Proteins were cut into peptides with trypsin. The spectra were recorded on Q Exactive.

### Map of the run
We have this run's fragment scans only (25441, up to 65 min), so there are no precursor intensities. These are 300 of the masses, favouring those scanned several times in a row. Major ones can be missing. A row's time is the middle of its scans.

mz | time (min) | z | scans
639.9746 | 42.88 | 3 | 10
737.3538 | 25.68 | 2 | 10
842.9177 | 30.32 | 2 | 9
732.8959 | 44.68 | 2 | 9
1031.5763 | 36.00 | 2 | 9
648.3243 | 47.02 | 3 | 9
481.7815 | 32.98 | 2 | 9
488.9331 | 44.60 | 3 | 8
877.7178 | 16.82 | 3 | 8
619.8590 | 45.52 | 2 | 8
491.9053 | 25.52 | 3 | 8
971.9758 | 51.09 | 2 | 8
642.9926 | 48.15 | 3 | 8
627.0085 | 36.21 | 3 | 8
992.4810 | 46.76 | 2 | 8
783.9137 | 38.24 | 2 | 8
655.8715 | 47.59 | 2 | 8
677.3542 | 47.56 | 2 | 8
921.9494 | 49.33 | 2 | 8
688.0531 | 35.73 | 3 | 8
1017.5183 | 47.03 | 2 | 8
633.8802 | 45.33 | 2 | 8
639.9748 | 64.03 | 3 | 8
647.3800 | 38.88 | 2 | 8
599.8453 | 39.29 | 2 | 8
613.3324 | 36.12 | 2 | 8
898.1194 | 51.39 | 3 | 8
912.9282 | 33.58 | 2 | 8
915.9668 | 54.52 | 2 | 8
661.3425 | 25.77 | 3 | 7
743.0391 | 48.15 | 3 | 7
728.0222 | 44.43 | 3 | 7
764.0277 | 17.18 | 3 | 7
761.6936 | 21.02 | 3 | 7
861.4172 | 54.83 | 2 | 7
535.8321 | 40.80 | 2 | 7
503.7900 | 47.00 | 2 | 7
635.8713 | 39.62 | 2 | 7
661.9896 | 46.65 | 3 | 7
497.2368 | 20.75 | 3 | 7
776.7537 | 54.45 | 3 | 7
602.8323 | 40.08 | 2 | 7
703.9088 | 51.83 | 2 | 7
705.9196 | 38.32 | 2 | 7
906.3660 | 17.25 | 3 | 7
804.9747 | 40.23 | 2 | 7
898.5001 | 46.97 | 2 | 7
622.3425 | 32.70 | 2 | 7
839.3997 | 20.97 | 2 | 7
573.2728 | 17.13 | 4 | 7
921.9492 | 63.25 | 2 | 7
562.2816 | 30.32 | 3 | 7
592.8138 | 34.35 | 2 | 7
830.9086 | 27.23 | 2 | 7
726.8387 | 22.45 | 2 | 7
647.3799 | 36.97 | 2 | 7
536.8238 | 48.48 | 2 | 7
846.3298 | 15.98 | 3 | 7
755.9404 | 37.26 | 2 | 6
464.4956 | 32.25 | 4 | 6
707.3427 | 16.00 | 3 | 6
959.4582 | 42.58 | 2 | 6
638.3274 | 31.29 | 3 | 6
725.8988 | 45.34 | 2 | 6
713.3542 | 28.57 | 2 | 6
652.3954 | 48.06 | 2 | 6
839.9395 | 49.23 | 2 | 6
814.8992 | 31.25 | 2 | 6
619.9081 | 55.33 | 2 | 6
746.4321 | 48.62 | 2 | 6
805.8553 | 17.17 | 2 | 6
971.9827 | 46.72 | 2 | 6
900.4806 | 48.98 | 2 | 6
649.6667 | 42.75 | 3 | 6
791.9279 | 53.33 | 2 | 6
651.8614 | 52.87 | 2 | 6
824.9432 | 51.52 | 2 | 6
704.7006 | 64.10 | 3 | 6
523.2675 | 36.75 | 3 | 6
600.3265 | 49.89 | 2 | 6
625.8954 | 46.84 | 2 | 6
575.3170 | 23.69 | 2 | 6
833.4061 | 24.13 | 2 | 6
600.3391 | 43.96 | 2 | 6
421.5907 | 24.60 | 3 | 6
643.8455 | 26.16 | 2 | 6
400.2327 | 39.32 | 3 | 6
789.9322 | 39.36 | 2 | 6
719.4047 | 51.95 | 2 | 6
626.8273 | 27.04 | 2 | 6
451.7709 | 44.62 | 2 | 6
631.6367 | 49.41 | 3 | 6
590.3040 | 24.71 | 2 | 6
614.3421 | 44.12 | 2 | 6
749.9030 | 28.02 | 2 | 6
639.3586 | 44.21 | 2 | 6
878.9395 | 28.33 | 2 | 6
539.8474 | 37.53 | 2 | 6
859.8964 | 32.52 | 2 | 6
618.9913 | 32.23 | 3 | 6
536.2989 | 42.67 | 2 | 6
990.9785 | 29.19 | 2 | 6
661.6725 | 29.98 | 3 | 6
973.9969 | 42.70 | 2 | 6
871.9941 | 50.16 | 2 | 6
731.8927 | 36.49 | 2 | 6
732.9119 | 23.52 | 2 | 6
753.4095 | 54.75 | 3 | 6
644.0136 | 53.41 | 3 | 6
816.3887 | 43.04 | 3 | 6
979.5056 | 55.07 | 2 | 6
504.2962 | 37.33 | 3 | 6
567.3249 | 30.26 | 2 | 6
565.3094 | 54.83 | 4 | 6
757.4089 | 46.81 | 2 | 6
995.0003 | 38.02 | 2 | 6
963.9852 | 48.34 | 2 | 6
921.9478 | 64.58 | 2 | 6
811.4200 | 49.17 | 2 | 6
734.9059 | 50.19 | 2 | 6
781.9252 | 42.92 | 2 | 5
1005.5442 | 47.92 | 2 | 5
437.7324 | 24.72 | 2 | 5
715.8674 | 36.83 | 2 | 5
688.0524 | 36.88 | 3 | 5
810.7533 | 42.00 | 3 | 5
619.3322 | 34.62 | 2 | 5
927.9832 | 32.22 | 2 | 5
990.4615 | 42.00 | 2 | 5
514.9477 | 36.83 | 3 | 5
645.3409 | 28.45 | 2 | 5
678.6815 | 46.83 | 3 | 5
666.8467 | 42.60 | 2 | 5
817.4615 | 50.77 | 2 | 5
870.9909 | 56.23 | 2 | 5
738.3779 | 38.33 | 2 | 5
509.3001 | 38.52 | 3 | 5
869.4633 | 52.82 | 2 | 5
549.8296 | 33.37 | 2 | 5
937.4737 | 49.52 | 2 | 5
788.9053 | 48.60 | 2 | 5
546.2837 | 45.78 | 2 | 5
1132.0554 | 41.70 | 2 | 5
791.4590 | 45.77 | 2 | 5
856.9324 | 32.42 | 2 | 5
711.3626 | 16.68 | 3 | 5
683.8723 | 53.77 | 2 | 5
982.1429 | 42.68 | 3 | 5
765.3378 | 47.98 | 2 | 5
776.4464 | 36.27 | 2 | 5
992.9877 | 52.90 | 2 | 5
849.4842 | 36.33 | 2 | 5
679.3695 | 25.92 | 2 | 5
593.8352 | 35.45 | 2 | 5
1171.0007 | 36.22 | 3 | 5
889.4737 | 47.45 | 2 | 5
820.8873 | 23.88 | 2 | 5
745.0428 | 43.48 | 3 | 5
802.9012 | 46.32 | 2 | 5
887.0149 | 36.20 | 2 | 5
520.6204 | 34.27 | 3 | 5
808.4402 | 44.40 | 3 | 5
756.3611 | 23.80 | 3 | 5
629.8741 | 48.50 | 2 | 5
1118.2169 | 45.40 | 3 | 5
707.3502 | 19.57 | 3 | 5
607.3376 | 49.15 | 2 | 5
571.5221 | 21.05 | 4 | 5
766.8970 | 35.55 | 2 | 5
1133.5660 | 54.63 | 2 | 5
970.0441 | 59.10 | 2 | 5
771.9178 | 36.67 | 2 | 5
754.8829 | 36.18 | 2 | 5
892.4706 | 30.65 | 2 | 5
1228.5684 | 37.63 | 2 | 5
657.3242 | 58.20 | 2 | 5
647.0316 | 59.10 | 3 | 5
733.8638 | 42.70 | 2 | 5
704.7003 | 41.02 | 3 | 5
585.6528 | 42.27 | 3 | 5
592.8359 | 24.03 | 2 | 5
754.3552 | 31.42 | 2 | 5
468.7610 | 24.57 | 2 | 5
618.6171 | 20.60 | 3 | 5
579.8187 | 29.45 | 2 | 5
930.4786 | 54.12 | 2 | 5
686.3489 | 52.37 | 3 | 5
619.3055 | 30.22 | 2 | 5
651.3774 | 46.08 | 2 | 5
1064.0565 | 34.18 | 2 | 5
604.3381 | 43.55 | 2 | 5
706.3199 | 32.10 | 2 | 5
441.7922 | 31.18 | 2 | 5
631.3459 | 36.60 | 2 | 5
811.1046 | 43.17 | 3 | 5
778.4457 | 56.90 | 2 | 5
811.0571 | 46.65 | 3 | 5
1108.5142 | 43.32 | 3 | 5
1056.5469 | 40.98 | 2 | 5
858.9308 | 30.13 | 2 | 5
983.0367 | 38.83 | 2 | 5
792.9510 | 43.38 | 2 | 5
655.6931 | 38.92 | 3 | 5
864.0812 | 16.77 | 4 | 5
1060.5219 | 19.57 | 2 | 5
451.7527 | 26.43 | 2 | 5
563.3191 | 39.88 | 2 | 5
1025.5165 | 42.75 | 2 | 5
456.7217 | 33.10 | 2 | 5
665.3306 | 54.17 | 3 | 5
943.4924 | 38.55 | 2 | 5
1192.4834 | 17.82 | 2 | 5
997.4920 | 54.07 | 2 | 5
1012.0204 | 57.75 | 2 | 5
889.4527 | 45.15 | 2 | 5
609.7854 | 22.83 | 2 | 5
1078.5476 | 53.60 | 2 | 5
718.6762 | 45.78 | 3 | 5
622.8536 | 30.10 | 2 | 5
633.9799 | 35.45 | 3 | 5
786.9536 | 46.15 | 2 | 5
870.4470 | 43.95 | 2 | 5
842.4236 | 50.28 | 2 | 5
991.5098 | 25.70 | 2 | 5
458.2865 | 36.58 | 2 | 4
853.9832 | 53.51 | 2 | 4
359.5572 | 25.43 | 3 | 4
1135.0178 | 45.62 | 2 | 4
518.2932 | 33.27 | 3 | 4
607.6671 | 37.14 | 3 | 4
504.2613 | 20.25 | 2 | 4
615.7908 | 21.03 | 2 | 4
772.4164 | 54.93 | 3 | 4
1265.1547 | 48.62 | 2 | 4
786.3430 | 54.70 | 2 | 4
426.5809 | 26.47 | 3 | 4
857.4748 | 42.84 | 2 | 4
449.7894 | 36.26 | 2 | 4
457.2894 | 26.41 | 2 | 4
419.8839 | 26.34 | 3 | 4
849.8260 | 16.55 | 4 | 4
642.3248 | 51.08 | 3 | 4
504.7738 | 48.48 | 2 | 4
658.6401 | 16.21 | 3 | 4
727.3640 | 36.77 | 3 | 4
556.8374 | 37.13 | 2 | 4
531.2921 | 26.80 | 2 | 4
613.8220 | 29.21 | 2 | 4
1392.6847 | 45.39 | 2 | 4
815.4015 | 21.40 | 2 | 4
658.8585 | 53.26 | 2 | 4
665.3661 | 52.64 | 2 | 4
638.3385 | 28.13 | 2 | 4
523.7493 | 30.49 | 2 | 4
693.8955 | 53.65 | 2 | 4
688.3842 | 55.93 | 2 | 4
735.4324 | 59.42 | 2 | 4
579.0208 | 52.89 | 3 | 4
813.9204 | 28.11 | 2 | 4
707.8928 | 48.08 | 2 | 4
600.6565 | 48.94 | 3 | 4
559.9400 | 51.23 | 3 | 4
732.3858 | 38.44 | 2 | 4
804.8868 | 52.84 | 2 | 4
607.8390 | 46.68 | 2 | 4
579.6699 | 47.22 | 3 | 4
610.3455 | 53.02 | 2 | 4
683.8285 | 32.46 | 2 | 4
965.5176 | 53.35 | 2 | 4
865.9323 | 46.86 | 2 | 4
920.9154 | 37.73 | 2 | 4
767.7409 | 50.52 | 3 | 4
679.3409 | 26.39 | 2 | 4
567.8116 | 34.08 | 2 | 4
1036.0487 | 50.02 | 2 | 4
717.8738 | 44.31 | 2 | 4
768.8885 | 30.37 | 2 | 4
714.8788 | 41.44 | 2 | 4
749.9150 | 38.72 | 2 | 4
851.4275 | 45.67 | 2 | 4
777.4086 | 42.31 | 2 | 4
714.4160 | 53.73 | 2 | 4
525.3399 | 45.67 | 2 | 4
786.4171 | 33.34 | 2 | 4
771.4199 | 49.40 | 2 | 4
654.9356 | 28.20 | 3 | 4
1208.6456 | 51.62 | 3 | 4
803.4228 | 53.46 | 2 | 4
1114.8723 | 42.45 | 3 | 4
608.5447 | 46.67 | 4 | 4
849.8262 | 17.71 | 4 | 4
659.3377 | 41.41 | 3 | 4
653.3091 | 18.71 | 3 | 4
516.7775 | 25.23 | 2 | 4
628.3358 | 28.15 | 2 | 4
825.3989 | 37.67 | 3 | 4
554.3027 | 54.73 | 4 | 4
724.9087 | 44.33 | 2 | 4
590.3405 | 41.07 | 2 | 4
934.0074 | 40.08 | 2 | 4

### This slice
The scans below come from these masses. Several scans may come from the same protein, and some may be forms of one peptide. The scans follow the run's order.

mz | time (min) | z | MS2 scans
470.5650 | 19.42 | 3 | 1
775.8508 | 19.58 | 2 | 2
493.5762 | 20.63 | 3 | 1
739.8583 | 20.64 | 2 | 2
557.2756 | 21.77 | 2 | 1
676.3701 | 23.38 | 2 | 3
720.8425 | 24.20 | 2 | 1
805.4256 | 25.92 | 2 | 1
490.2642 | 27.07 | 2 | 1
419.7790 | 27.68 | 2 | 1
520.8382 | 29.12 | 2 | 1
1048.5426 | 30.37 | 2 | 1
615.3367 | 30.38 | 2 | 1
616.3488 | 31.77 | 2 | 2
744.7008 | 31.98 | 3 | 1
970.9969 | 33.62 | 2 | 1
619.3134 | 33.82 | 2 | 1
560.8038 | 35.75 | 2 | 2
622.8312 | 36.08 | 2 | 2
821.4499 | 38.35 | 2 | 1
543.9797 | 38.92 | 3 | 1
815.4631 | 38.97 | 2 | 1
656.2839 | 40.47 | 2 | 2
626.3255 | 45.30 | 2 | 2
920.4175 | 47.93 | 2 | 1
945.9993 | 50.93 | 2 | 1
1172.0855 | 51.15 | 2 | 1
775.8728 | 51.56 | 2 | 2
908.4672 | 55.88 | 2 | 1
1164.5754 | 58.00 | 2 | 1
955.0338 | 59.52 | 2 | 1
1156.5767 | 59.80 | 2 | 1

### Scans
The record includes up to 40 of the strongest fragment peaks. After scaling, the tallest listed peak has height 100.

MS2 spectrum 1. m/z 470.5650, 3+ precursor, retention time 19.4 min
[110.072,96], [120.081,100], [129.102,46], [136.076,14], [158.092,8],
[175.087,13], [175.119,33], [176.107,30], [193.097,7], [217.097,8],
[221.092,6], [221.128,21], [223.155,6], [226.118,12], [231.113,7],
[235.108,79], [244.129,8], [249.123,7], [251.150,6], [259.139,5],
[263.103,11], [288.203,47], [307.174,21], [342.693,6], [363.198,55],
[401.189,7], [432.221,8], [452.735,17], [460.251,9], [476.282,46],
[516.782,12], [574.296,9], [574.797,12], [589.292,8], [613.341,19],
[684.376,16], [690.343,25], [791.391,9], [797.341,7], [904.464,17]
Best candidate: DFDKGYAHISTR
Conf.: 99%
Alternatives: none in contention
Labelled peaks:
* 110.072 = imm(H)
* 120.081 = imm(F)
* 136.076 = imm(Y)
* 158.092 = y1-17
* 175.119 = y1
* 193.097 = int GY-28
* 221.092 = int GY
* 223.155 = int HI-28
* 235.108 = a2
* 244.129 = int DK
* 251.150 = int HI
* 259.139 = y2-17
* 263.103 = b2
* 307.174 = y5^2+
* 342.693 = y6^2+
* 363.198 = y3
* 432.221 = y11^3+
* 452.735 = y8^2+
* 476.282 = y4
* 516.782 = y9^2+
* 574.296 = y10^2+
* 574.797 = y10^2+ 13C
* 613.341 = y5
* 684.376 = y6
* 797.341 = b7
* 904.464 = y8

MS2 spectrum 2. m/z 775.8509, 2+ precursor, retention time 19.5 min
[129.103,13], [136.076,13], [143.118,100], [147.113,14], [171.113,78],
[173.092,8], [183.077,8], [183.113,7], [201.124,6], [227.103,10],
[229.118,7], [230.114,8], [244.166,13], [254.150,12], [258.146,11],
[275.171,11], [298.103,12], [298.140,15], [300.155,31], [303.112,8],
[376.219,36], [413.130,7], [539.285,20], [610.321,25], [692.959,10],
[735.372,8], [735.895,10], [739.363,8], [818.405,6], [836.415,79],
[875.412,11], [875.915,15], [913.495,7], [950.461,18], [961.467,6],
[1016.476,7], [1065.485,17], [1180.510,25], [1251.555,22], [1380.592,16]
Best candidate: AVEADDNPEAYTQK
Conf.: 99%
Alternatives: none in contention
Labelled peaks:
* 129.103 = y1-18
* 136.076 = imm(Y)
* 143.118 = a2
* 147.113 = y1
* 171.113 = b2
* 201.124 = int VE-28
* 227.103 = int PE
* 229.118 = int VE
* 230.114 = int TQ
* 258.146 = y2-17
* 275.171 = y2
* 298.140 = int PEA
* 300.155 = b3
* 376.219 = y3
* 539.285 = y4
* 610.321 = y5
* 739.363 = y6
* 818.405 = y7-18
* 836.415 = y7
* 950.461 = y8
* 1065.485 = y9
* 1180.510 = y10
* 1251.555 = y11
* 1380.592 = y12

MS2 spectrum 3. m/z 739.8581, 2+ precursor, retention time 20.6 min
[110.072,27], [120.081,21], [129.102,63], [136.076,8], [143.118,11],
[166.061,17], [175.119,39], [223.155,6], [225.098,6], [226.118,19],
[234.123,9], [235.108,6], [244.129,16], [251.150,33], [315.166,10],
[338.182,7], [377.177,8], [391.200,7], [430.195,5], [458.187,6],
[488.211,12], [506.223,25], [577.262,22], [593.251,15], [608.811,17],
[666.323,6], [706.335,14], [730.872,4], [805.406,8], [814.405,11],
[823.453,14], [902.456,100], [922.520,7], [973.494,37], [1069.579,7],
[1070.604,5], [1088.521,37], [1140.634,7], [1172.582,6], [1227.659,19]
Best candidate: FDKDAPVLSESDR
Conf.: 99%
Alternatives: none in contention
Labelled peaks:
* 120.081 = imm(F)
* 175.119 = y1
* 235.108 = a2
* 244.129 = int DK
* 315.166 = int KDA
* 377.177 = y3
* 391.200 = b3
* 430.195 = int DKDA
* 488.211 = b4-18
* 506.223 = b4
* 577.262 = b5
* 593.251 = y5
* 608.811 = y11^2+
* 666.323 = y12^2+
* 706.335 = y6
* 805.406 = y7
* 902.456 = y8
* 973.494 = b9
* 1088.521 = y10

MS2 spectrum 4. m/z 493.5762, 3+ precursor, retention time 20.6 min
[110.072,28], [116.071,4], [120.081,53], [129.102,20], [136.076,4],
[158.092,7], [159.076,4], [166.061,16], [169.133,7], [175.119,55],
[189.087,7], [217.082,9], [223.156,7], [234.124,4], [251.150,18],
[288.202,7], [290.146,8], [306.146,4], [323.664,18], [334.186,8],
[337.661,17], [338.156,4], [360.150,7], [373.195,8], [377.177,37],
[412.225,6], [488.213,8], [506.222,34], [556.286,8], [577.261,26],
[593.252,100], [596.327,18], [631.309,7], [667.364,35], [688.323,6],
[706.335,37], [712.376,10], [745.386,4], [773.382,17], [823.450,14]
Same neutral mass as scan 3, at another charge and at about the same time. Shared peaks include scan 3's b4, b5, y1, y3, y5 and y6.
Best candidate: FDKDAPVLSESDR
Conf.: 99%
Alternatives: none in contention
Labelled peaks:
* 120.081 = imm(F)
* 158.092 = y1-17
* 175.119 = y1
* 189.087 = int SE-28
* 217.082 = int SE
* 290.146 = y2
* 337.661 = b6^2+
* 360.150 = y3-17
* 377.177 = y3
* 488.213 = b4-18
* 506.222 = b4
* 577.261 = b5
* 593.252 = y5
* 688.323 = y6-18
* 706.335 = y6
* 745.386 = a7
* 773.382 = b7
Another precursor seems to contribute: IHSAFVGVAGNHIR/3 at m/z 493.27, with b2 251.150, y2 288.202, b5 556.286, y5 596.327, y6 667.364, b7 712.376, y8 823.450

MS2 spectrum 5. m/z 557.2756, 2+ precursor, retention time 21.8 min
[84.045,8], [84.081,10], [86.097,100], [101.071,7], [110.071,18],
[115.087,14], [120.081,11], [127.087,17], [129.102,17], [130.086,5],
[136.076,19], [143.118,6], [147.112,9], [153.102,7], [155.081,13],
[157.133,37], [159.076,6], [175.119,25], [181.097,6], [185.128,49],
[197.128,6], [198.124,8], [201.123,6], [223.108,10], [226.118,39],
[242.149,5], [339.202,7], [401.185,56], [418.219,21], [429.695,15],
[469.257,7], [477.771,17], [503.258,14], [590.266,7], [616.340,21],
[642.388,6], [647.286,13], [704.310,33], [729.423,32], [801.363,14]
Best candidate: LAAGPGGGDWGR
Conf.: 99%
Alternatives: none in contention
Labelled peaks:
* 86.097 = imm(L/I)
* 127.087 = int GP-28
* 155.081 = int GP
* 157.133 = a2
* 175.119 = y1
* 185.128 = b2
* 226.118 = int AGP
* 401.185 = y8^2+
* 418.219 = y3
* 429.695 = y9^2+
* 590.266 = y5
* 647.286 = y6
* 704.310 = y7
* 801.363 = y8

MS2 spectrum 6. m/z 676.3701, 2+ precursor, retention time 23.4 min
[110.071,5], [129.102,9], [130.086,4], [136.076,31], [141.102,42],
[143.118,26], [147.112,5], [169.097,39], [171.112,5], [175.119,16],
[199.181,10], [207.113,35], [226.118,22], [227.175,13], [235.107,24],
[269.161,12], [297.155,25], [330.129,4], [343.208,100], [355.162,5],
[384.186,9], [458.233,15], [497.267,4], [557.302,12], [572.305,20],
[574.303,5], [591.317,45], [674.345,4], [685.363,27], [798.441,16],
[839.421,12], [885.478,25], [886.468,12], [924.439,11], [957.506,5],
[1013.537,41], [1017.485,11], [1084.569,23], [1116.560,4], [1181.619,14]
Best candidate: AVPAGASLQVDPAR
Conf.: 99%
Alternatives: none in contention
Labelled peaks:
* 141.102 = int PA-28
* 143.118 = a2
* 169.097 = int PA
* 171.112 = b2
* 175.119 = y1
* 226.118 = int PAG
* 297.155 = int PAGA
* 343.208 = y3
* 384.186 = int PAGAS
* 458.233 = y4
* 557.302 = y5
* 591.317 = y12^2+
* 685.363 = y6
* 798.441 = y7
* 885.478 = y8
* 1013.537 = y10
* 1084.569 = y11
* 1181.619 = y12

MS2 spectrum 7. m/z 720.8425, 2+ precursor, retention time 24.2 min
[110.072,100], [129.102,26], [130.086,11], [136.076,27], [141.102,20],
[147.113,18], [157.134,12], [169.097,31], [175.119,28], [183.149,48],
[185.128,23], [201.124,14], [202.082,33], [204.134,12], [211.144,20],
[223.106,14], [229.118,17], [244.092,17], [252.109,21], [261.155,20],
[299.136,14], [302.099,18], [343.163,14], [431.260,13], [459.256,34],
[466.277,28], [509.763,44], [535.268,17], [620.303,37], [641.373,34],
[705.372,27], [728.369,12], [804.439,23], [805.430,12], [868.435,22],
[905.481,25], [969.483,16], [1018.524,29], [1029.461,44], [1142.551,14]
Best candidate: LDNETYGINVM(ox)R
Conf.: 98%
Alternatives: none in contention
Labelled peaks:
* 136.076 = imm(Y)
* 175.119 = y1
* 201.124 = a2
* 229.118 = b2
* 343.163 = b3
* 535.268 = y4
* 641.373 = y6-64
* 705.372 = y6
* 804.439 = y7-64
* 868.435 = y7
* 905.481 = y8-64
* 969.483 = y8
Another precursor seems to contribute: SNPLGEDFDYRK/2 at m/z 720.84, with y1 147.113, b2 202.082, b3 299.136, y3 466.277, y5 728.369, y8 1029.461, y9 1142.551

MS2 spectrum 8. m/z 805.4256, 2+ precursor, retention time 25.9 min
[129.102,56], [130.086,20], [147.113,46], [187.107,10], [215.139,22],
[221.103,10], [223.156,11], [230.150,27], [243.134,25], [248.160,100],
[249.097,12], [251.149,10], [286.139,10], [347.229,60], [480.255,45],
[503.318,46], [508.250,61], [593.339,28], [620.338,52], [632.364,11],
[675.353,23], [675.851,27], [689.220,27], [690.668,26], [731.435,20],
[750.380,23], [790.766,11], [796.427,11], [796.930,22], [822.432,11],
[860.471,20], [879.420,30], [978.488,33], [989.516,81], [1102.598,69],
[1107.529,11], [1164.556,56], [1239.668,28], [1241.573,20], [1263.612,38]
Best candidate: LEQHIEEVEGVVTK
Conf.: 99%
Alternatives: none in contention
Labelled peaks:
* 129.102 = y1-18
* 130.086 = y1-17
* 147.113 = y1
* 215.139 = a2
* 223.156 = int HI-28
* 230.150 = y2-18
* 243.134 = b2
* 248.160 = y2
* 251.149 = int HI
* 286.139 = int VEG
* 347.229 = y3
* 480.255 = a4
* 503.318 = y5
* 508.250 = b4
* 620.338 = y11^2+
* 632.364 = y6
* 675.353 = y12-18^2+
* 675.851 = y12-17^2+
* 731.435 = y7
* 750.380 = b6
* 796.427 = parent-18^2+
* 796.930 = parent-18^2+ 13C
* 860.471 = y8
* 879.420 = b7
* 978.488 = b8
* 989.516 = y9
* 1102.598 = y10
* 1107.529 = b9
* 1164.556 = b10
* 1239.668 = y11
* 1263.612 = b11

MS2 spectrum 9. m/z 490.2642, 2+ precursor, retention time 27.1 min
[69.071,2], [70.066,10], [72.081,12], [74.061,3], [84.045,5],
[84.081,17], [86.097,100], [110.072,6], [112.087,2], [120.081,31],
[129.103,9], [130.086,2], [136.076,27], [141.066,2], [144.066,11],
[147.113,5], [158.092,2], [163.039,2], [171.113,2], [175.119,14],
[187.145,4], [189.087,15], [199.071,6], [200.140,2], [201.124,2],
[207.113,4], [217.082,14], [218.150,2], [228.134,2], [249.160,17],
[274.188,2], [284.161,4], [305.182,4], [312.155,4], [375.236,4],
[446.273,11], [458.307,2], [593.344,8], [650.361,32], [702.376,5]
Best candidate: DTIGFATVR
Conf.: 99%
Alternatives: none in contention
Labelled peaks:
* 72.081 = imm(V)
* 74.061 = imm(T)
* 86.097 = imm(L/I)
* 112.087 = imm(R-17)
* 120.081 = imm(F)
* 158.092 = y1-17
* 171.113 = int IG
* 175.119 = y1
* 189.087 = a2
* 199.071 = b2-18
* 201.124 = int TV
* 217.082 = b2
* 274.188 = y2
* 312.155 = b3-18
* 375.236 = y3
* 446.273 = y4
* 593.344 = y5
* 650.361 = y6

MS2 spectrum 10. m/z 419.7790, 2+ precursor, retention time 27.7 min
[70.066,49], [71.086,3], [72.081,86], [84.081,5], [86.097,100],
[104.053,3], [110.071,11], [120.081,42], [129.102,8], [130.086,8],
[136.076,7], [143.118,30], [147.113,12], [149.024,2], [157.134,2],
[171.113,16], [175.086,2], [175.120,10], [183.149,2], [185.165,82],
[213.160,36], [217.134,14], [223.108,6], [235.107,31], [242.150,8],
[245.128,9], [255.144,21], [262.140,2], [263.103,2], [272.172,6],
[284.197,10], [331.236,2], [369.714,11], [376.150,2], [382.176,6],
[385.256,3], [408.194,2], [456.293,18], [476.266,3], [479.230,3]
Best candidate: LVAVALPR
Conf.: 95%
Alternatives: none in contention
Labelled peaks:
* 70.066 = imm(P)
* 72.081 = imm(V)
* 86.097 = imm(L/I)
* 143.118 = int VA-28
* 171.113 = int VA
* 175.120 = y1
* 185.165 = a2
* 213.160 = b2
* 242.150 = int AVA
* 255.144 = y2-17
* 272.172 = y2
* 284.197 = b3
* 385.256 = y3
* 456.293 = y4

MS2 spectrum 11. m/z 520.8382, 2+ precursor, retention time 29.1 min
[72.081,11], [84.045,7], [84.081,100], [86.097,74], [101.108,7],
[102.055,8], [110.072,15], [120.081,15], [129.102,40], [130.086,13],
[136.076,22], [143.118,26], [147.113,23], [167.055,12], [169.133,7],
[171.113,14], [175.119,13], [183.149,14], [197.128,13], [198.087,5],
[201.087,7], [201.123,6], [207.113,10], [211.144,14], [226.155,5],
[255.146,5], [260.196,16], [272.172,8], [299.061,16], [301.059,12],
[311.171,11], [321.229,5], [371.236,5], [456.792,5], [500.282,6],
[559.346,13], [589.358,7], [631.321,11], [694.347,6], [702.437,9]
Best candidate: KPLLSIELK
Conf.: 99%
Alternatives: none in contention
Labelled peaks:
* 84.045 = imm(E-18)
* 84.081 = imm(K-17)
* 86.097 = imm(L/I)
* 101.108 = a1
* 102.055 = imm(E)
* 129.102 = y1-18
* 130.086 = y1-17
* 147.113 = y1
* 226.155 = b2
* 260.196 = y2
* 321.229 = b3-18
* 456.792 = y8^2+
* 589.358 = y5
* 702.437 = y6

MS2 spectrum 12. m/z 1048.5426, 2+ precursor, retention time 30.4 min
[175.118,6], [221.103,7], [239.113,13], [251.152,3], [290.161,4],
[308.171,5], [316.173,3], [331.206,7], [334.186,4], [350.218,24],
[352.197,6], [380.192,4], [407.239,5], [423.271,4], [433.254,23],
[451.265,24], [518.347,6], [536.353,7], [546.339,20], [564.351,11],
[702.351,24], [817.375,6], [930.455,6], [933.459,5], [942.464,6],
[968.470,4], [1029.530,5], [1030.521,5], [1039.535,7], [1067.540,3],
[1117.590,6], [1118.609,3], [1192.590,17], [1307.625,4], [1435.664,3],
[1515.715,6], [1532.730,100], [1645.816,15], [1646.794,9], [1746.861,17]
Best candidate: VLHTLPQDYVIDNQEGVR
Conf.: 99%
Alternatives: none in contention
Labelled peaks:
* 175.118 = y1
* 221.103 = int HT-18
* 239.113 = int HT
* 331.206 = y3
* 334.186 = int LHT-18
* 350.218 = b3
* 352.197 = int LHT
* 423.271 = a4
* 433.254 = b4-18
* 451.265 = b4
* 536.353 = a5
* 546.339 = b5-18
* 564.351 = b5
* 702.351 = y6
* 817.375 = y7
* 930.455 = y8
* 933.459 = y16-18^2+
* 942.464 = y16^2+
* 1029.530 = y9
* 1039.535 = parent-18^2+
* 1067.540 = b9
* 1192.590 = y10
* 1307.625 = y11
* 1515.715 = y13-17
* 1532.730 = y13
* 1645.816 = y14
* 1746.861 = y15

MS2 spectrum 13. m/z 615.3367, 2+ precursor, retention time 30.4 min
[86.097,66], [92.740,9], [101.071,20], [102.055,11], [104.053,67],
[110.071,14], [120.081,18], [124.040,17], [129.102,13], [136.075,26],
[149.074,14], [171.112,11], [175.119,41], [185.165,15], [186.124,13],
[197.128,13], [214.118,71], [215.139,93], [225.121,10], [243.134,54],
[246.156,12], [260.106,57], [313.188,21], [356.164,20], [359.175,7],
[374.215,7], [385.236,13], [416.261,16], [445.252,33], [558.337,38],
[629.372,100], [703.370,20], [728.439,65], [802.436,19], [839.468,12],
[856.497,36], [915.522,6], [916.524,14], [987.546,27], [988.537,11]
Best candidate: EIMQVALAQAR
Conf.: 99%
Alternatives: none in contention
Labelled peaks:
* 86.097 = imm(L/I)
* 101.071 = imm(Q)
* 102.055 = a1
* 104.053 = imm(M)
* 171.112 = int VA
* 175.119 = y1
* 215.139 = a2
* 225.121 = b2-18
* 243.134 = b2
* 246.156 = y2
* 260.106 = int MQ
* 356.164 = b3-18
* 359.175 = int MQV
* 374.215 = y3
* 445.252 = y4
* 558.337 = y5
* 629.372 = y6
* 728.439 = y7
* 839.468 = y8-17
* 856.497 = y8
* 987.546 = y9
Another precursor seems to contribute: VNVLVATDVAAR/2 at m/z 614.36, with b2 214.118, b3 313.188, y4 416.261, y7 703.370, y8 802.436, y9 915.522

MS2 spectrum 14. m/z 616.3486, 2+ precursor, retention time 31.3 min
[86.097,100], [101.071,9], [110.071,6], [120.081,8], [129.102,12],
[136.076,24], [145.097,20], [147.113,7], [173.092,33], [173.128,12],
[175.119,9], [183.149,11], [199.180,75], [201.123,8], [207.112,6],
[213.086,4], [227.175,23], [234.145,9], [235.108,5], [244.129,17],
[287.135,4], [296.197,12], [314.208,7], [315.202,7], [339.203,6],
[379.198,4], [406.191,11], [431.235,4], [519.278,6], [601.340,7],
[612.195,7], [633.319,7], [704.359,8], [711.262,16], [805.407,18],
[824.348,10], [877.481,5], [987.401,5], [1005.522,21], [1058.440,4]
Best candidate: LISITANLGDSK
Conf.: 99%
Alternatives: none in contention
Labelled peaks:
* 86.097 = imm(L/I)
* 129.102 = y1-18
* 145.097 = int TA-28
* 147.113 = y1
* 173.092 = int TA
* 173.128 = int IS-28
* 199.180 = a2
* 201.123 = int IS
* 227.175 = b2
* 234.145 = y2
* 287.135 = int TAN
* 296.197 = b3-18
* 314.208 = b3
* 406.191 = y4
* 519.278 = y5
* 633.319 = y6
* 704.359 = y7
* 805.407 = y8
* 1005.522 = y10

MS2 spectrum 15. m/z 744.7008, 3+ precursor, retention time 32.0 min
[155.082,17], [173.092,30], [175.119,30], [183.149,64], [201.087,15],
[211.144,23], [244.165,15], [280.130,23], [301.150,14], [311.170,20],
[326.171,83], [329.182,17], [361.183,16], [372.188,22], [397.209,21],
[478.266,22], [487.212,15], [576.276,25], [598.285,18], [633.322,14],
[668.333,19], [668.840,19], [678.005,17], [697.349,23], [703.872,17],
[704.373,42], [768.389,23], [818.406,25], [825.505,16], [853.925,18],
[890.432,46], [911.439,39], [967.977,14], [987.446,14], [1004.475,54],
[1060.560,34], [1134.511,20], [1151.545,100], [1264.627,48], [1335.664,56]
Best candidate: EAPLDASNVAIFNGETNKADR
Conf.: 99%
Alternatives: none in contention
Labelled peaks:
* 173.092 = a2
* 175.119 = y1
* 183.149 = int PL-28
* 201.087 = b2
* 211.144 = int PL
* 280.130 = b3-18
* 301.150 = int SNV
* 326.171 = int PLD
* 361.183 = y3
* 372.188 = int ASNV
* 397.209 = int APLD
* 576.276 = y10^2+
* 598.285 = int PLDASN
* 668.333 = y12^2+
* 668.840 = y12^2+ 13C
* 678.005 = y19^3+
* 704.373 = y6
* 818.406 = y15^2+
* 853.925 = y16^2+
* 890.432 = y8
* 911.439 = y17^2+
* 967.977 = y18^2+
* 987.446 = y9-17
* 1004.475 = y9
* 1134.511 = y10-17
* 1151.545 = y10
* 1264.627 = y11
* 1335.664 = y12

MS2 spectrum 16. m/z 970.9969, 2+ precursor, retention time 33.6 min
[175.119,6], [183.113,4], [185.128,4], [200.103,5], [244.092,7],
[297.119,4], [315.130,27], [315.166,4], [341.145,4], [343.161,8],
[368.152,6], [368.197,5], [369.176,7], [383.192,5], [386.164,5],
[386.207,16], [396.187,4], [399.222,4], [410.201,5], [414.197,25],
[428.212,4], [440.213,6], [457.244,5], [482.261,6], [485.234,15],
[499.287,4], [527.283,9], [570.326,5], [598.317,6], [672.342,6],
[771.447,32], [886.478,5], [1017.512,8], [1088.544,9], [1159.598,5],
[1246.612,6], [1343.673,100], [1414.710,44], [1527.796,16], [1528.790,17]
Best candidate: AGADVIAPSAAMDGQVQAIR
Conf.: 99%
Alternatives: none in contention
Labelled peaks:
* 175.119 = y1
* 185.128 = int IA
* 200.103 = b3
* 244.092 = int GAD
* 297.119 = b4-18
* 315.130 = b4
* 343.161 = int GADV
* 396.187 = b5-18
* 399.222 = int ADVI
* 414.197 = b5
* 499.287 = a6
* 527.283 = b6
* 570.326 = a7
* 598.317 = b7
* 672.342 = y13^2+
* 771.447 = y7
* 886.478 = y8
* 1017.512 = y9
* 1088.544 = y10
* 1159.598 = y11
* 1246.612 = y12
* 1343.673 = y13
* 1414.710 = y14
* 1527.796 = y15
* 1528.790 = y15 13C

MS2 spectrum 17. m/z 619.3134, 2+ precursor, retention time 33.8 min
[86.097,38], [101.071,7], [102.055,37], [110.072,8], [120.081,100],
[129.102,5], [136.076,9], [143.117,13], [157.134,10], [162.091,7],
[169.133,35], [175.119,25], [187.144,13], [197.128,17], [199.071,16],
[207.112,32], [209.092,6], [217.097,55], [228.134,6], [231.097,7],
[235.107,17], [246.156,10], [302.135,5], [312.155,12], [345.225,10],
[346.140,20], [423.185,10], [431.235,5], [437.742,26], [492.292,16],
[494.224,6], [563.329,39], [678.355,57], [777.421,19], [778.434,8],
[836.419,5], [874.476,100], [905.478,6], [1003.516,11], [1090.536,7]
Best candidate: FSEPVDAFVAR
Conf.: 99%
Alternatives: none in contention
Labelled peaks:
* 102.055 = imm(E)
* 120.081 = imm(F)
* 169.133 = int PV-28
* 175.119 = y1
* 197.128 = int PV
* 207.112 = a2
* 217.097 = b2-18
* 235.107 = b2
* 246.156 = y2
* 312.155 = int PVD
* 345.225 = y3
* 346.140 = b3-18
* 437.742 = y8^2+
* 492.292 = y4
* 563.329 = y5
* 678.355 = y6
* 777.421 = y7
* 874.476 = y8
* 1003.516 = y9

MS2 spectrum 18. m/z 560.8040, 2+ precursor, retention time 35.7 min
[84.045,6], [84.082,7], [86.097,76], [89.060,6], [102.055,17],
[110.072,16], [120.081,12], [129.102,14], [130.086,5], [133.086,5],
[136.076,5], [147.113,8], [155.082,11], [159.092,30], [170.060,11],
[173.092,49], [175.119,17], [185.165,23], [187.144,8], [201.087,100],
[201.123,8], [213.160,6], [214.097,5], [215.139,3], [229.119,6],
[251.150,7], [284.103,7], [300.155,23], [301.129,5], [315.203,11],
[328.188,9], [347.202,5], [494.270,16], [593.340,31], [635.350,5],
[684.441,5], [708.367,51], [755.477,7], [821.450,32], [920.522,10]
Best candidate: AEVIDVFTAR
Conf.: 99%
Alternatives: none in contention
Labelled peaks:
* 84.045 = imm(E-18)
* 86.097 = imm(L/I)
* 102.055 = imm(E)
* 120.081 = imm(F)
* 173.092 = a2
* 175.119 = y1
* 185.165 = int VI-28
* 201.087 = b2
* 201.123 = int EV-28
* 213.160 = int VI
* 229.119 = int EV
* 300.155 = b3
* 328.188 = int VID
* 347.202 = y3
* 494.270 = y4
* 593.340 = y5
* 708.367 = y6
* 821.450 = y7
* 920.522 = y8

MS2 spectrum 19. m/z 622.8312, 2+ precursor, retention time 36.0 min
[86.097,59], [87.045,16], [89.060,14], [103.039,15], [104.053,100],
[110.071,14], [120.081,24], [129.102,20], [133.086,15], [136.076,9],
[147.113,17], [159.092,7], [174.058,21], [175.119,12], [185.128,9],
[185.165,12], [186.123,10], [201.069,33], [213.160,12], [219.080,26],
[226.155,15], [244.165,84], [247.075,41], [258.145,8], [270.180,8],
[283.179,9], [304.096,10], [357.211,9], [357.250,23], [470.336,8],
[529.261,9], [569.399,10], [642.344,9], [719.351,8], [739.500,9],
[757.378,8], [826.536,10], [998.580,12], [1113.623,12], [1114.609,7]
Best candidate: MDGDSGLVLLPK
Conf.: 99%
Alternatives: none in contention
Labelled peaks:
* 86.097 = imm(L/I)
* 104.053 = imm(M)
* 129.102 = y1-18
* 147.113 = y1
* 185.165 = int LV-28
* 213.160 = int LV
* 219.080 = a2
* 226.155 = y2-18
* 244.165 = y2
* 247.075 = b2
* 258.145 = int SGL
* 270.180 = int GLV
* 304.096 = b3
* 357.211 = int SGLV
* 357.250 = y3
* 470.336 = y4
* 569.399 = y5
* 739.500 = y7
* 826.536 = y8
* 998.580 = y10
* 1113.623 = y11

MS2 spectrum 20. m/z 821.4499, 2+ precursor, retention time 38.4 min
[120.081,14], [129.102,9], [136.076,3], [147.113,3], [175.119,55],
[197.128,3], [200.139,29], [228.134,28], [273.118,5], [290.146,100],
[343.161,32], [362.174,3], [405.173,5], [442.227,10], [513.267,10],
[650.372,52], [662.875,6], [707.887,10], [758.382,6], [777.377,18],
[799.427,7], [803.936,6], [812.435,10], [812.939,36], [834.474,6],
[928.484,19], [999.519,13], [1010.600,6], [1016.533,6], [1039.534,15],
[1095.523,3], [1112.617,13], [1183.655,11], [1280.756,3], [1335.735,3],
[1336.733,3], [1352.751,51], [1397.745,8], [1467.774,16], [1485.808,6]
Best candidate: NIDVALAGITIRDDR
Conf.: 99%
Alternatives: none in contention
Labelled peaks:
* 175.119 = y1
* 200.139 = a2
* 228.134 = b2
* 273.118 = y2-17
* 290.146 = y2
* 343.161 = b3
* 405.173 = y3
* 442.227 = b4
* 513.267 = b5
* 650.372 = y12^2+
* 707.887 = y13^2+
* 758.382 = y6-17
* 812.939 = parent-17^2+
* 928.484 = y8-17
* 999.519 = y9-17
* 1335.735 = b13-17
* 1336.733 = b13-17 13C
* 1352.751 = b13
* 1397.745 = y13-17
* 1467.774 = b14

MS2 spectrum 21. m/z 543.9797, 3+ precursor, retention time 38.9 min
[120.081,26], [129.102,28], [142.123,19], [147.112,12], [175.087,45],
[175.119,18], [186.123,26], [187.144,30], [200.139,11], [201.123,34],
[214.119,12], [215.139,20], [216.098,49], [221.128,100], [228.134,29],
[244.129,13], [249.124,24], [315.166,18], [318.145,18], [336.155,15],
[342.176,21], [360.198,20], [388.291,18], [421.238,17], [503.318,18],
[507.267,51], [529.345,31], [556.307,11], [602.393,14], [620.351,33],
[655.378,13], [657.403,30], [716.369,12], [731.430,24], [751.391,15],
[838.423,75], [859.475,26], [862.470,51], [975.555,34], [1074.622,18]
Best candidate: ITNVQVIMEVDKLK
Conf.: 99%
Alternatives: none in contention
Labelled peaks:
* 129.102 = y1-18
* 147.112 = y1
* 187.144 = a2
* 215.139 = b2
* 315.166 = int TNV
* 342.176 = int NVQ
* 388.291 = y3
* 503.318 = y4
* 556.307 = b5
* 602.393 = y5
* 655.378 = b6
* 731.430 = y6
* 862.470 = y7
* 975.555 = y8
* 1074.622 = y9

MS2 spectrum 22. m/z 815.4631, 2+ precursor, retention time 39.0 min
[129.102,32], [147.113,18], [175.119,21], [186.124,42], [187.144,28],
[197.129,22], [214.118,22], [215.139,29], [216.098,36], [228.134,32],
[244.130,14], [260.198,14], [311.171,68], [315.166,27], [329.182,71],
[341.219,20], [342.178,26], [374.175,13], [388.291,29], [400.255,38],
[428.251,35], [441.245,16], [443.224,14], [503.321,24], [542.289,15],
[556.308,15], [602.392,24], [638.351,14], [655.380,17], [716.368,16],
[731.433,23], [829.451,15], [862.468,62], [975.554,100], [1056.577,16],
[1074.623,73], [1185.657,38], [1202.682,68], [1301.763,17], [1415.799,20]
The same neutral mass as scan 21, in a different charge state and at about the same time. Shared peaks include scan 21's y1, y3, y4, y5, y6, y7, y8 and y9.
Best candidate: ITNVQVIMEVDKLK
Conf.: 99%
Alternatives: none in contention
Labelled peaks:
* 129.102 = y1-18
* 147.113 = y1
* 186.124 = int NV-28
* 187.144 = a2
* 197.129 = b2-18
* 214.118 = int NV
* 215.139 = b2
* 216.098 = int TN
* 228.134 = int VQ
* 244.130 = int DK
* 260.198 = y2
* 311.171 = b3-18
* 315.166 = int TNV
* 329.182 = b3
* 341.219 = int QVI
* 342.178 = int NVQ
* 374.175 = int IME
* 388.291 = y3
* 400.255 = a4
* 428.251 = b4
* 441.245 = int NVQV
* 443.224 = int TNVQ
* 503.321 = y4
* 556.308 = b5
* 602.392 = y5
* 638.351 = b6-17
* 655.380 = b6
* 731.433 = y6
* 862.468 = y7
* 975.554 = y8
* 1074.623 = y9
* 1185.657 = y10-17
* 1202.682 = y10
* 1301.763 = y11
* 1415.799 = y12

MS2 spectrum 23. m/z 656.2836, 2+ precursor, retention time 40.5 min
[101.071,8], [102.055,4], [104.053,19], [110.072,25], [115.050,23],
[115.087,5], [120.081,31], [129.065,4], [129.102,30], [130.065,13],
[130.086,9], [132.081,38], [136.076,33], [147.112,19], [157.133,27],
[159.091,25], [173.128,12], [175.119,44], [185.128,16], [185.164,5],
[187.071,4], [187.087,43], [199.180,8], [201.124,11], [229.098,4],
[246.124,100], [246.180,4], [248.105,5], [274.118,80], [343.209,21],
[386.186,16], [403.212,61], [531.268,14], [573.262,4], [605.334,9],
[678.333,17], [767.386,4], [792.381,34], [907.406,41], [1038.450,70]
Best candidate: SWMDNFQPMR
Conf.: 99%
Alternatives: none in contention
Labelled peaks:
* 101.071 = imm(Q)
* 104.053 = imm(M)
* 120.081 = imm(F)
* 159.091 = imm(W)
* 175.119 = y1
* 246.124 = a2
* 274.118 = b2
* 386.186 = y3-17
* 403.212 = y3
* 531.268 = y4
* 678.333 = y5
* 792.381 = y6
* 907.406 = y7
* 1038.450 = y8

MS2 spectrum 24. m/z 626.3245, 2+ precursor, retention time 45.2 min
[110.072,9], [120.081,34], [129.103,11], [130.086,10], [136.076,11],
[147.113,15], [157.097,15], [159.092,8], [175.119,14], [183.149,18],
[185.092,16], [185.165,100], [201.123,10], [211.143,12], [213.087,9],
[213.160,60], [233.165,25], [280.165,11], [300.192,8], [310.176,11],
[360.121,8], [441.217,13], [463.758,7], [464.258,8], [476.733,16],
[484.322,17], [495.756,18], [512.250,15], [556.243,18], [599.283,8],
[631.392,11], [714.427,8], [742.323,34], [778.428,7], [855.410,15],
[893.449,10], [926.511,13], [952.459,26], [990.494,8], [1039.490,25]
Best candidate: VLSPLWDMYK
Conf.: 99%
Alternatives: none in contention
Labelled peaks:
* 129.103 = y1-18
* 130.086 = y1-17
* 136.076 = imm(Y)
* 147.113 = y1
* 157.097 = int SP-28
* 159.092 = imm(W)
* 183.149 = int PL-28
* 185.092 = int SP
* 185.165 = a2
* 201.123 = int LS
* 211.143 = int PL
* 213.160 = b2
* 300.192 = b3
* 310.176 = y2
* 441.217 = y3
* 476.733 = y7^2+
* 512.250 = int PLWD
* 556.243 = y4
* 742.323 = y5
* 855.410 = y6
* 952.459 = y7
* 1039.490 = y8

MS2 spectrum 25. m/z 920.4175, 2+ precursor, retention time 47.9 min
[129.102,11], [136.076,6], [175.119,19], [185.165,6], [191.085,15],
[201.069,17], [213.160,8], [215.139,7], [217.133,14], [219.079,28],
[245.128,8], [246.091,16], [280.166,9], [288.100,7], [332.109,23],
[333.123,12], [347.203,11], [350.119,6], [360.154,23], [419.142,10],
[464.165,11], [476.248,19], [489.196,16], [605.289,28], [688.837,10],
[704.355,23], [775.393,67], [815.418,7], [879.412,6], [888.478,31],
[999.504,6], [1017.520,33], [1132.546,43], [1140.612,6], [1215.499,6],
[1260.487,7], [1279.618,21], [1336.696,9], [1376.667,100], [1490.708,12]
Best candidate: MSMNPFDEIAVEEATR
Conf.: 99%
Alternatives: none in contention
Labelled peaks:
* 175.119 = y1
* 191.085 = a2
* 201.069 = b2-18
* 217.133 = int PF-28
* 219.079 = b2
* 245.128 = int PF
* 246.091 = int MN
* 332.109 = b3-18
* 333.123 = int SMN
* 347.203 = y3
* 350.119 = b3
* 360.154 = int PFD
* 464.165 = b4
* 476.248 = y4
* 489.196 = int PFDE
* 605.289 = y5
* 688.837 = y12^2+
* 704.355 = y6
* 775.393 = y7
* 888.478 = y8
* 999.504 = y9-18
* 1017.520 = y9
* 1132.546 = y10
* 1279.618 = y11
* 1376.667 = y12
* 1490.708 = y13

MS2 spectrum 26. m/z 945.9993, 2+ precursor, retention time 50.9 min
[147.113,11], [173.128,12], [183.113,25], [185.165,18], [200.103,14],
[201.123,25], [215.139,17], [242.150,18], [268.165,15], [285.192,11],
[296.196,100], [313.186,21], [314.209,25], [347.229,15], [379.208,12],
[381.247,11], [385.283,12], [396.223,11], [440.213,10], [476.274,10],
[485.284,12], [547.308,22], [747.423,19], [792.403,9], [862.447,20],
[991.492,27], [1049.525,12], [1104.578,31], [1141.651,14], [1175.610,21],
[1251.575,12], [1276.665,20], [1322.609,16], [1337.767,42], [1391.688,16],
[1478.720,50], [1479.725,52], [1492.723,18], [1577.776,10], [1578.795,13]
Best candidate: VTLVSDTALEDSLAESLK
Conf.: 99%
Alternatives: none in contention
Labelled peaks:
* 147.113 = y1
* 173.128 = a2
* 183.113 = b2-18
* 201.123 = b2
* 215.139 = int TL
* 296.196 = b3-18
* 314.209 = b3
* 347.229 = y3
* 476.274 = y4
* 547.308 = y5
* 747.423 = y7
* 862.447 = y8
* 991.492 = y9
* 1104.578 = y10
* 1175.610 = y11
* 1276.665 = y12
* 1391.688 = y13
* 1478.720 = y14
* 1479.725 = y14 13C
* 1577.776 = y15

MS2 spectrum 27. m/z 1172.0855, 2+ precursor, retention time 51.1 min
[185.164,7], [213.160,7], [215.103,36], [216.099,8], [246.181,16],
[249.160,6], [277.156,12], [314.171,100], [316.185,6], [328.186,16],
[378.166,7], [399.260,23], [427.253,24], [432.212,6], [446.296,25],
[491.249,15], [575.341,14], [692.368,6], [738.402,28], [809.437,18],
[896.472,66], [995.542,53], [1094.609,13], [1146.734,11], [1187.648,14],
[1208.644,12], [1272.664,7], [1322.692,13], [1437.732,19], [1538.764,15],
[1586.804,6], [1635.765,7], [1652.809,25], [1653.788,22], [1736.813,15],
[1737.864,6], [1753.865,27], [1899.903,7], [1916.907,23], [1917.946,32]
Best candidate: VDVIYTNTDNNVVSAYESLVK
Conf.: 99%
Alternatives: none in contention
Labelled peaks:
* 185.164 = int VI-28
* 213.160 = int VI
* 215.103 = b2
* 216.099 = int TN
* 246.181 = y2
* 249.160 = int IY-28
* 277.156 = int IY
* 314.171 = b3
* 328.186 = int DVI
* 399.260 = a4
* 427.253 = b4
* 446.296 = y4
* 491.249 = int DVIY
* 575.341 = y5
* 738.402 = y6
* 809.437 = y7
* 896.472 = y8
* 995.542 = y9
* 1094.609 = y10
* 1208.644 = y11
* 1322.692 = y12
* 1437.732 = y13
* 1538.764 = y14
* 1635.765 = y15-17
* 1652.809 = y15
* 1736.813 = y16-17
* 1753.865 = y16
* 1899.903 = y17-17
* 1916.907 = y17

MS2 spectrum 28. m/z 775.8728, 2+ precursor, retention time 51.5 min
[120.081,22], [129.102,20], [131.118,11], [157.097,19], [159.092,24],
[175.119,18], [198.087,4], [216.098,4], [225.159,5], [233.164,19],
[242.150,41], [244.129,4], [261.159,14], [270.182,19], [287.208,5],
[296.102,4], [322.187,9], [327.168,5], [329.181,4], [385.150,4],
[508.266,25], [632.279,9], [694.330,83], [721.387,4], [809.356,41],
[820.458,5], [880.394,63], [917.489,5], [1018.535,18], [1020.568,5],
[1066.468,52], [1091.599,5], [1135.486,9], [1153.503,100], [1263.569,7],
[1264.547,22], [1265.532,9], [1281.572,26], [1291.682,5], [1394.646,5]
Best candidate: GVLQSWADGEWFR
Conf.: 99%
Alternatives: none in contention
Labelled peaks:
* 120.081 = imm(F)
* 129.102 = a2
* 157.097 = b2
* 159.092 = imm(W)
* 175.119 = y1
* 198.087 = int QS-18
* 216.098 = int QS
* 242.150 = int LQ
* 270.182 = b3
* 322.187 = y2
* 329.181 = int LQS
* 508.266 = y3
* 632.279 = y10-18^2+
* 694.330 = y5
* 809.356 = y6
* 880.394 = y7
* 1066.468 = y8
* 1135.486 = y9-18
* 1153.503 = y9
* 1264.547 = y10-17
* 1281.572 = y10
* 1394.646 = y11
Another precursor seems to contribute: FLAEASLVEQAFVK/2 at m/z 776.42, with b2 261.159, y6 721.387, y7 820.458, y9 1020.568, y12 1291.682

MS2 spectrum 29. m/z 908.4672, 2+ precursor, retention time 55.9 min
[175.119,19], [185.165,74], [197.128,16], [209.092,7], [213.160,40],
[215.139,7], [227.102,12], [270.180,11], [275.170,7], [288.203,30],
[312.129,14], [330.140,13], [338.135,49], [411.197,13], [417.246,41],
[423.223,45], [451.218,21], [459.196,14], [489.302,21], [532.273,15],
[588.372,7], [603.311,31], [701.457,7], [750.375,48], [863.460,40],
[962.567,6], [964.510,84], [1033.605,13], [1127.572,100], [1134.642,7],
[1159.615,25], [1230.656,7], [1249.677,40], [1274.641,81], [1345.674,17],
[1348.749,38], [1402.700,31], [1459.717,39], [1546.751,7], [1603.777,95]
Best candidate: IVGSGGAFYTLFADEIR
Conf.: 99%
Alternatives: none in contention
Labelled peaks:
* 175.119 = y1
* 185.165 = a2
* 197.128 = int TL-18
* 213.160 = b2
* 215.139 = int TL
* 270.180 = b3
* 288.203 = y2
* 417.246 = y3
* 532.273 = y4
* 603.311 = y5
* 750.375 = y6
* 863.460 = y7
* 964.510 = y8
* 1127.572 = y9
* 1274.641 = y10
* 1345.674 = y11
* 1402.700 = y12
* 1459.717 = y13
* 1546.751 = y14
* 1603.777 = y15
Another precursor seems to contribute: EPEIVDTANFLVTLGAK/2 at m/z 908.99, with b2 227.102, y3 275.170, y5 489.302, y6 588.372, y7 701.457, y9 962.567, y10 1033.605, y12 1249.677, y13 1348.749

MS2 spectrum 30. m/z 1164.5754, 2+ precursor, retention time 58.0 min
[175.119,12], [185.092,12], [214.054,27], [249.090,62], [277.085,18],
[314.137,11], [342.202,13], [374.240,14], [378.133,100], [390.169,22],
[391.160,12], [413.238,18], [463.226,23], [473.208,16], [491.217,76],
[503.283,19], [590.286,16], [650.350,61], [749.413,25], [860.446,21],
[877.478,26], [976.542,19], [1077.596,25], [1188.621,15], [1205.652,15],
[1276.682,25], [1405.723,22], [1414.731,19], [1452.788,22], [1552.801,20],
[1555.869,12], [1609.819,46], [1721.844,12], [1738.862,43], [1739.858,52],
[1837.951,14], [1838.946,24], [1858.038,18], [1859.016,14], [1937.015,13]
Best candidate: TM(ox)ELVEGFEAQTVQVFENLK
Conf.: 99%
Alternatives: none in contention
Labelled peaks:
* 185.092 = b2-64
* 249.090 = b2
* 277.085 = int M(ox)E
* 314.137 = b3-64
* 342.202 = int ELV
* 374.240 = y3
* 378.133 = b3
* 390.169 = int M(ox)EL
* 391.160 = int FEN
* 463.226 = a4
* 473.208 = b4-18
* 491.217 = b4
* 503.283 = y4
* 590.286 = b5
* 650.350 = y5
* 749.413 = y6
* 860.446 = y7-17
* 877.478 = y7
* 976.542 = y8
* 1077.596 = y9
* 1188.621 = y10-17
* 1205.652 = y10
* 1276.682 = y11
* 1405.723 = y12
* 1552.801 = y13
* 1609.819 = y14
* 1721.844 = y15-17
* 1738.862 = y15
* 1739.858 = y15 13C

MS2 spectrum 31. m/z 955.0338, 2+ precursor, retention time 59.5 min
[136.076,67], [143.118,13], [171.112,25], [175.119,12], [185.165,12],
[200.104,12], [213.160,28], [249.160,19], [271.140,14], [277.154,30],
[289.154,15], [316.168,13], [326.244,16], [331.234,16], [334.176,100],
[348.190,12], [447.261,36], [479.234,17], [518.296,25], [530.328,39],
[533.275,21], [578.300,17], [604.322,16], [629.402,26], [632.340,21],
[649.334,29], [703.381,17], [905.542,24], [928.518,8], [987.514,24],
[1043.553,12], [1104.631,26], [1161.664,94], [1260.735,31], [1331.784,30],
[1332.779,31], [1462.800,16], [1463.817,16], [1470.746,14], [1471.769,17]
Best candidate: AVYLMAVGGAAYLVAQAIK
Conf.: 99%
Alternatives: none in contention
Labelled peaks:
* 136.076 = imm(Y)
* 143.118 = a2
* 171.112 = b2
* 185.165 = int LV-28
* 200.104 = int AQ
* 213.160 = int LV
* 249.160 = int YL-28
* 271.140 = int AQA
* 277.154 = int YL
* 316.168 = b3-18
* 331.234 = y3
* 334.176 = b3
* 348.190 = int AYL
* 447.261 = b4
* 479.234 = int YLMA
* 530.328 = y5
* 578.300 = b5
* 629.402 = y6
* 649.334 = b6
* 905.542 = y8
* 1104.631 = y11
* 1161.664 = y12
* 1260.735 = y13
* 1331.784 = y14
* 1332.779 = y14 13C
* 1462.800 = y15

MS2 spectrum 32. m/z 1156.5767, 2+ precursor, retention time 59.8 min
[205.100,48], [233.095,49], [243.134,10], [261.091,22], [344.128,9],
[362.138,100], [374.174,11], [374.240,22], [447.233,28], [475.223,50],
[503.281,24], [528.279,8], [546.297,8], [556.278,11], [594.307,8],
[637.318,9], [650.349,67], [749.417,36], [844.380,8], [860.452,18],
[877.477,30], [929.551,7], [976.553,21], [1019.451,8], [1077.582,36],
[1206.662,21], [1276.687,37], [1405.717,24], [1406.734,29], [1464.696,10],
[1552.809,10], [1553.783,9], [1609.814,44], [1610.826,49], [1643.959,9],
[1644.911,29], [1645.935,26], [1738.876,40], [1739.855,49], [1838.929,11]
Relative to scan 30, this peptide measures about 16.00 Da lighter. Recurring here: that scan's y7, y8, y9, y11, y12, y13, y14 and y15. Moved by the same mass: that scan's b2 to 233.095, b3 to 362.138, b4 to 475.223.
Best candidate: TMELVEGFEAQTVQVFENLK
Conf.: 99%
Alternatives: none in contention
Labelled peaks:
* 205.100 = a2
* 233.095 = b2
* 243.134 = int EL
* 261.091 = int ME
* 344.128 = b3-18
* 362.138 = b3
* 374.174 = int MEL
* 374.240 = y3
* 475.223 = b4
* 503.281 = y4
* 556.278 = b5-18
* 650.349 = y5
* 749.417 = y6
* 860.452 = y7-17
* 877.477 = y7
* 976.553 = y8
* 1077.582 = y9
* 1276.687 = y11
* 1405.717 = y12
* 1552.809 = y13
* 1609.814 = y14
* 1610.826 = y14 13C
* 1738.876 = y15

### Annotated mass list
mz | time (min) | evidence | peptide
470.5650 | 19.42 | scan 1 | DFDKGYAHISTR
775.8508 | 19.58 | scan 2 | AVEADDNPEAYTQK
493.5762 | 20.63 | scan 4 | FDKDAPVLSESDR
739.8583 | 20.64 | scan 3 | FDKDAPVLSESDR
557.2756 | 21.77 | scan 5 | LAAGPGGGDWGR
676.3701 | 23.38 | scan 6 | AVPAGASLQVDPAR
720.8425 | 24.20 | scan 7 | LDNETYGINVM(ox)R
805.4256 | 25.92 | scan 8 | LEQHIEEVEGVVTK
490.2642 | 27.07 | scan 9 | DTIGFATVR
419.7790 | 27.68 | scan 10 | LVAVALPR
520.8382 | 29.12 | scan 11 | KPLLSIELK
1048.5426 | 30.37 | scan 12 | VLHTLPQDYVIDNQEGVR
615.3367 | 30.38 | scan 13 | EIMQVALAQAR
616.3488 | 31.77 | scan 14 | LISITANLGDSK
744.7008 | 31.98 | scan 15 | EAPLDASNVAIFNGETNKADR
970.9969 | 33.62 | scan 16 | AGADVIAPSAAMDGQVQAIR
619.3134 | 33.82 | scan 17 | FSEPVDAFVAR
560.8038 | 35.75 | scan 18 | AEVIDVFTAR
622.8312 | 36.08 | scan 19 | MDGDSGLVLLPK
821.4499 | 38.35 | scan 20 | NIDVALAGITIRDDR
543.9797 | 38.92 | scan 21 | ITNVQVIMEVDKLK
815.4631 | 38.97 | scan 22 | ITNVQVIMEVDKLK
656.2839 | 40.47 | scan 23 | SWMDNFQPMR
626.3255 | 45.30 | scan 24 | VLSPLWDMYK
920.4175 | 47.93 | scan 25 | MSMNPFDEIAVEEATR
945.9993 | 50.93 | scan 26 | VTLVSDTALEDSLAESLK
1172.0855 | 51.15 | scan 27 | VDVIYTNTDNNVVSAYESLVK
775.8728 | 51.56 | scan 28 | GVLQSWADGEWFR
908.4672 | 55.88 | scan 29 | IVGSGGAFYTLFADEIR
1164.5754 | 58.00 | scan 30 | TM(ox)ELVEGFEAQTVQVFENLK
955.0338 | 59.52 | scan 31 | AVYLMAVGGAAYLVAQAIK
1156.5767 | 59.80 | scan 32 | TMELVEGFEAQTVQVFENLK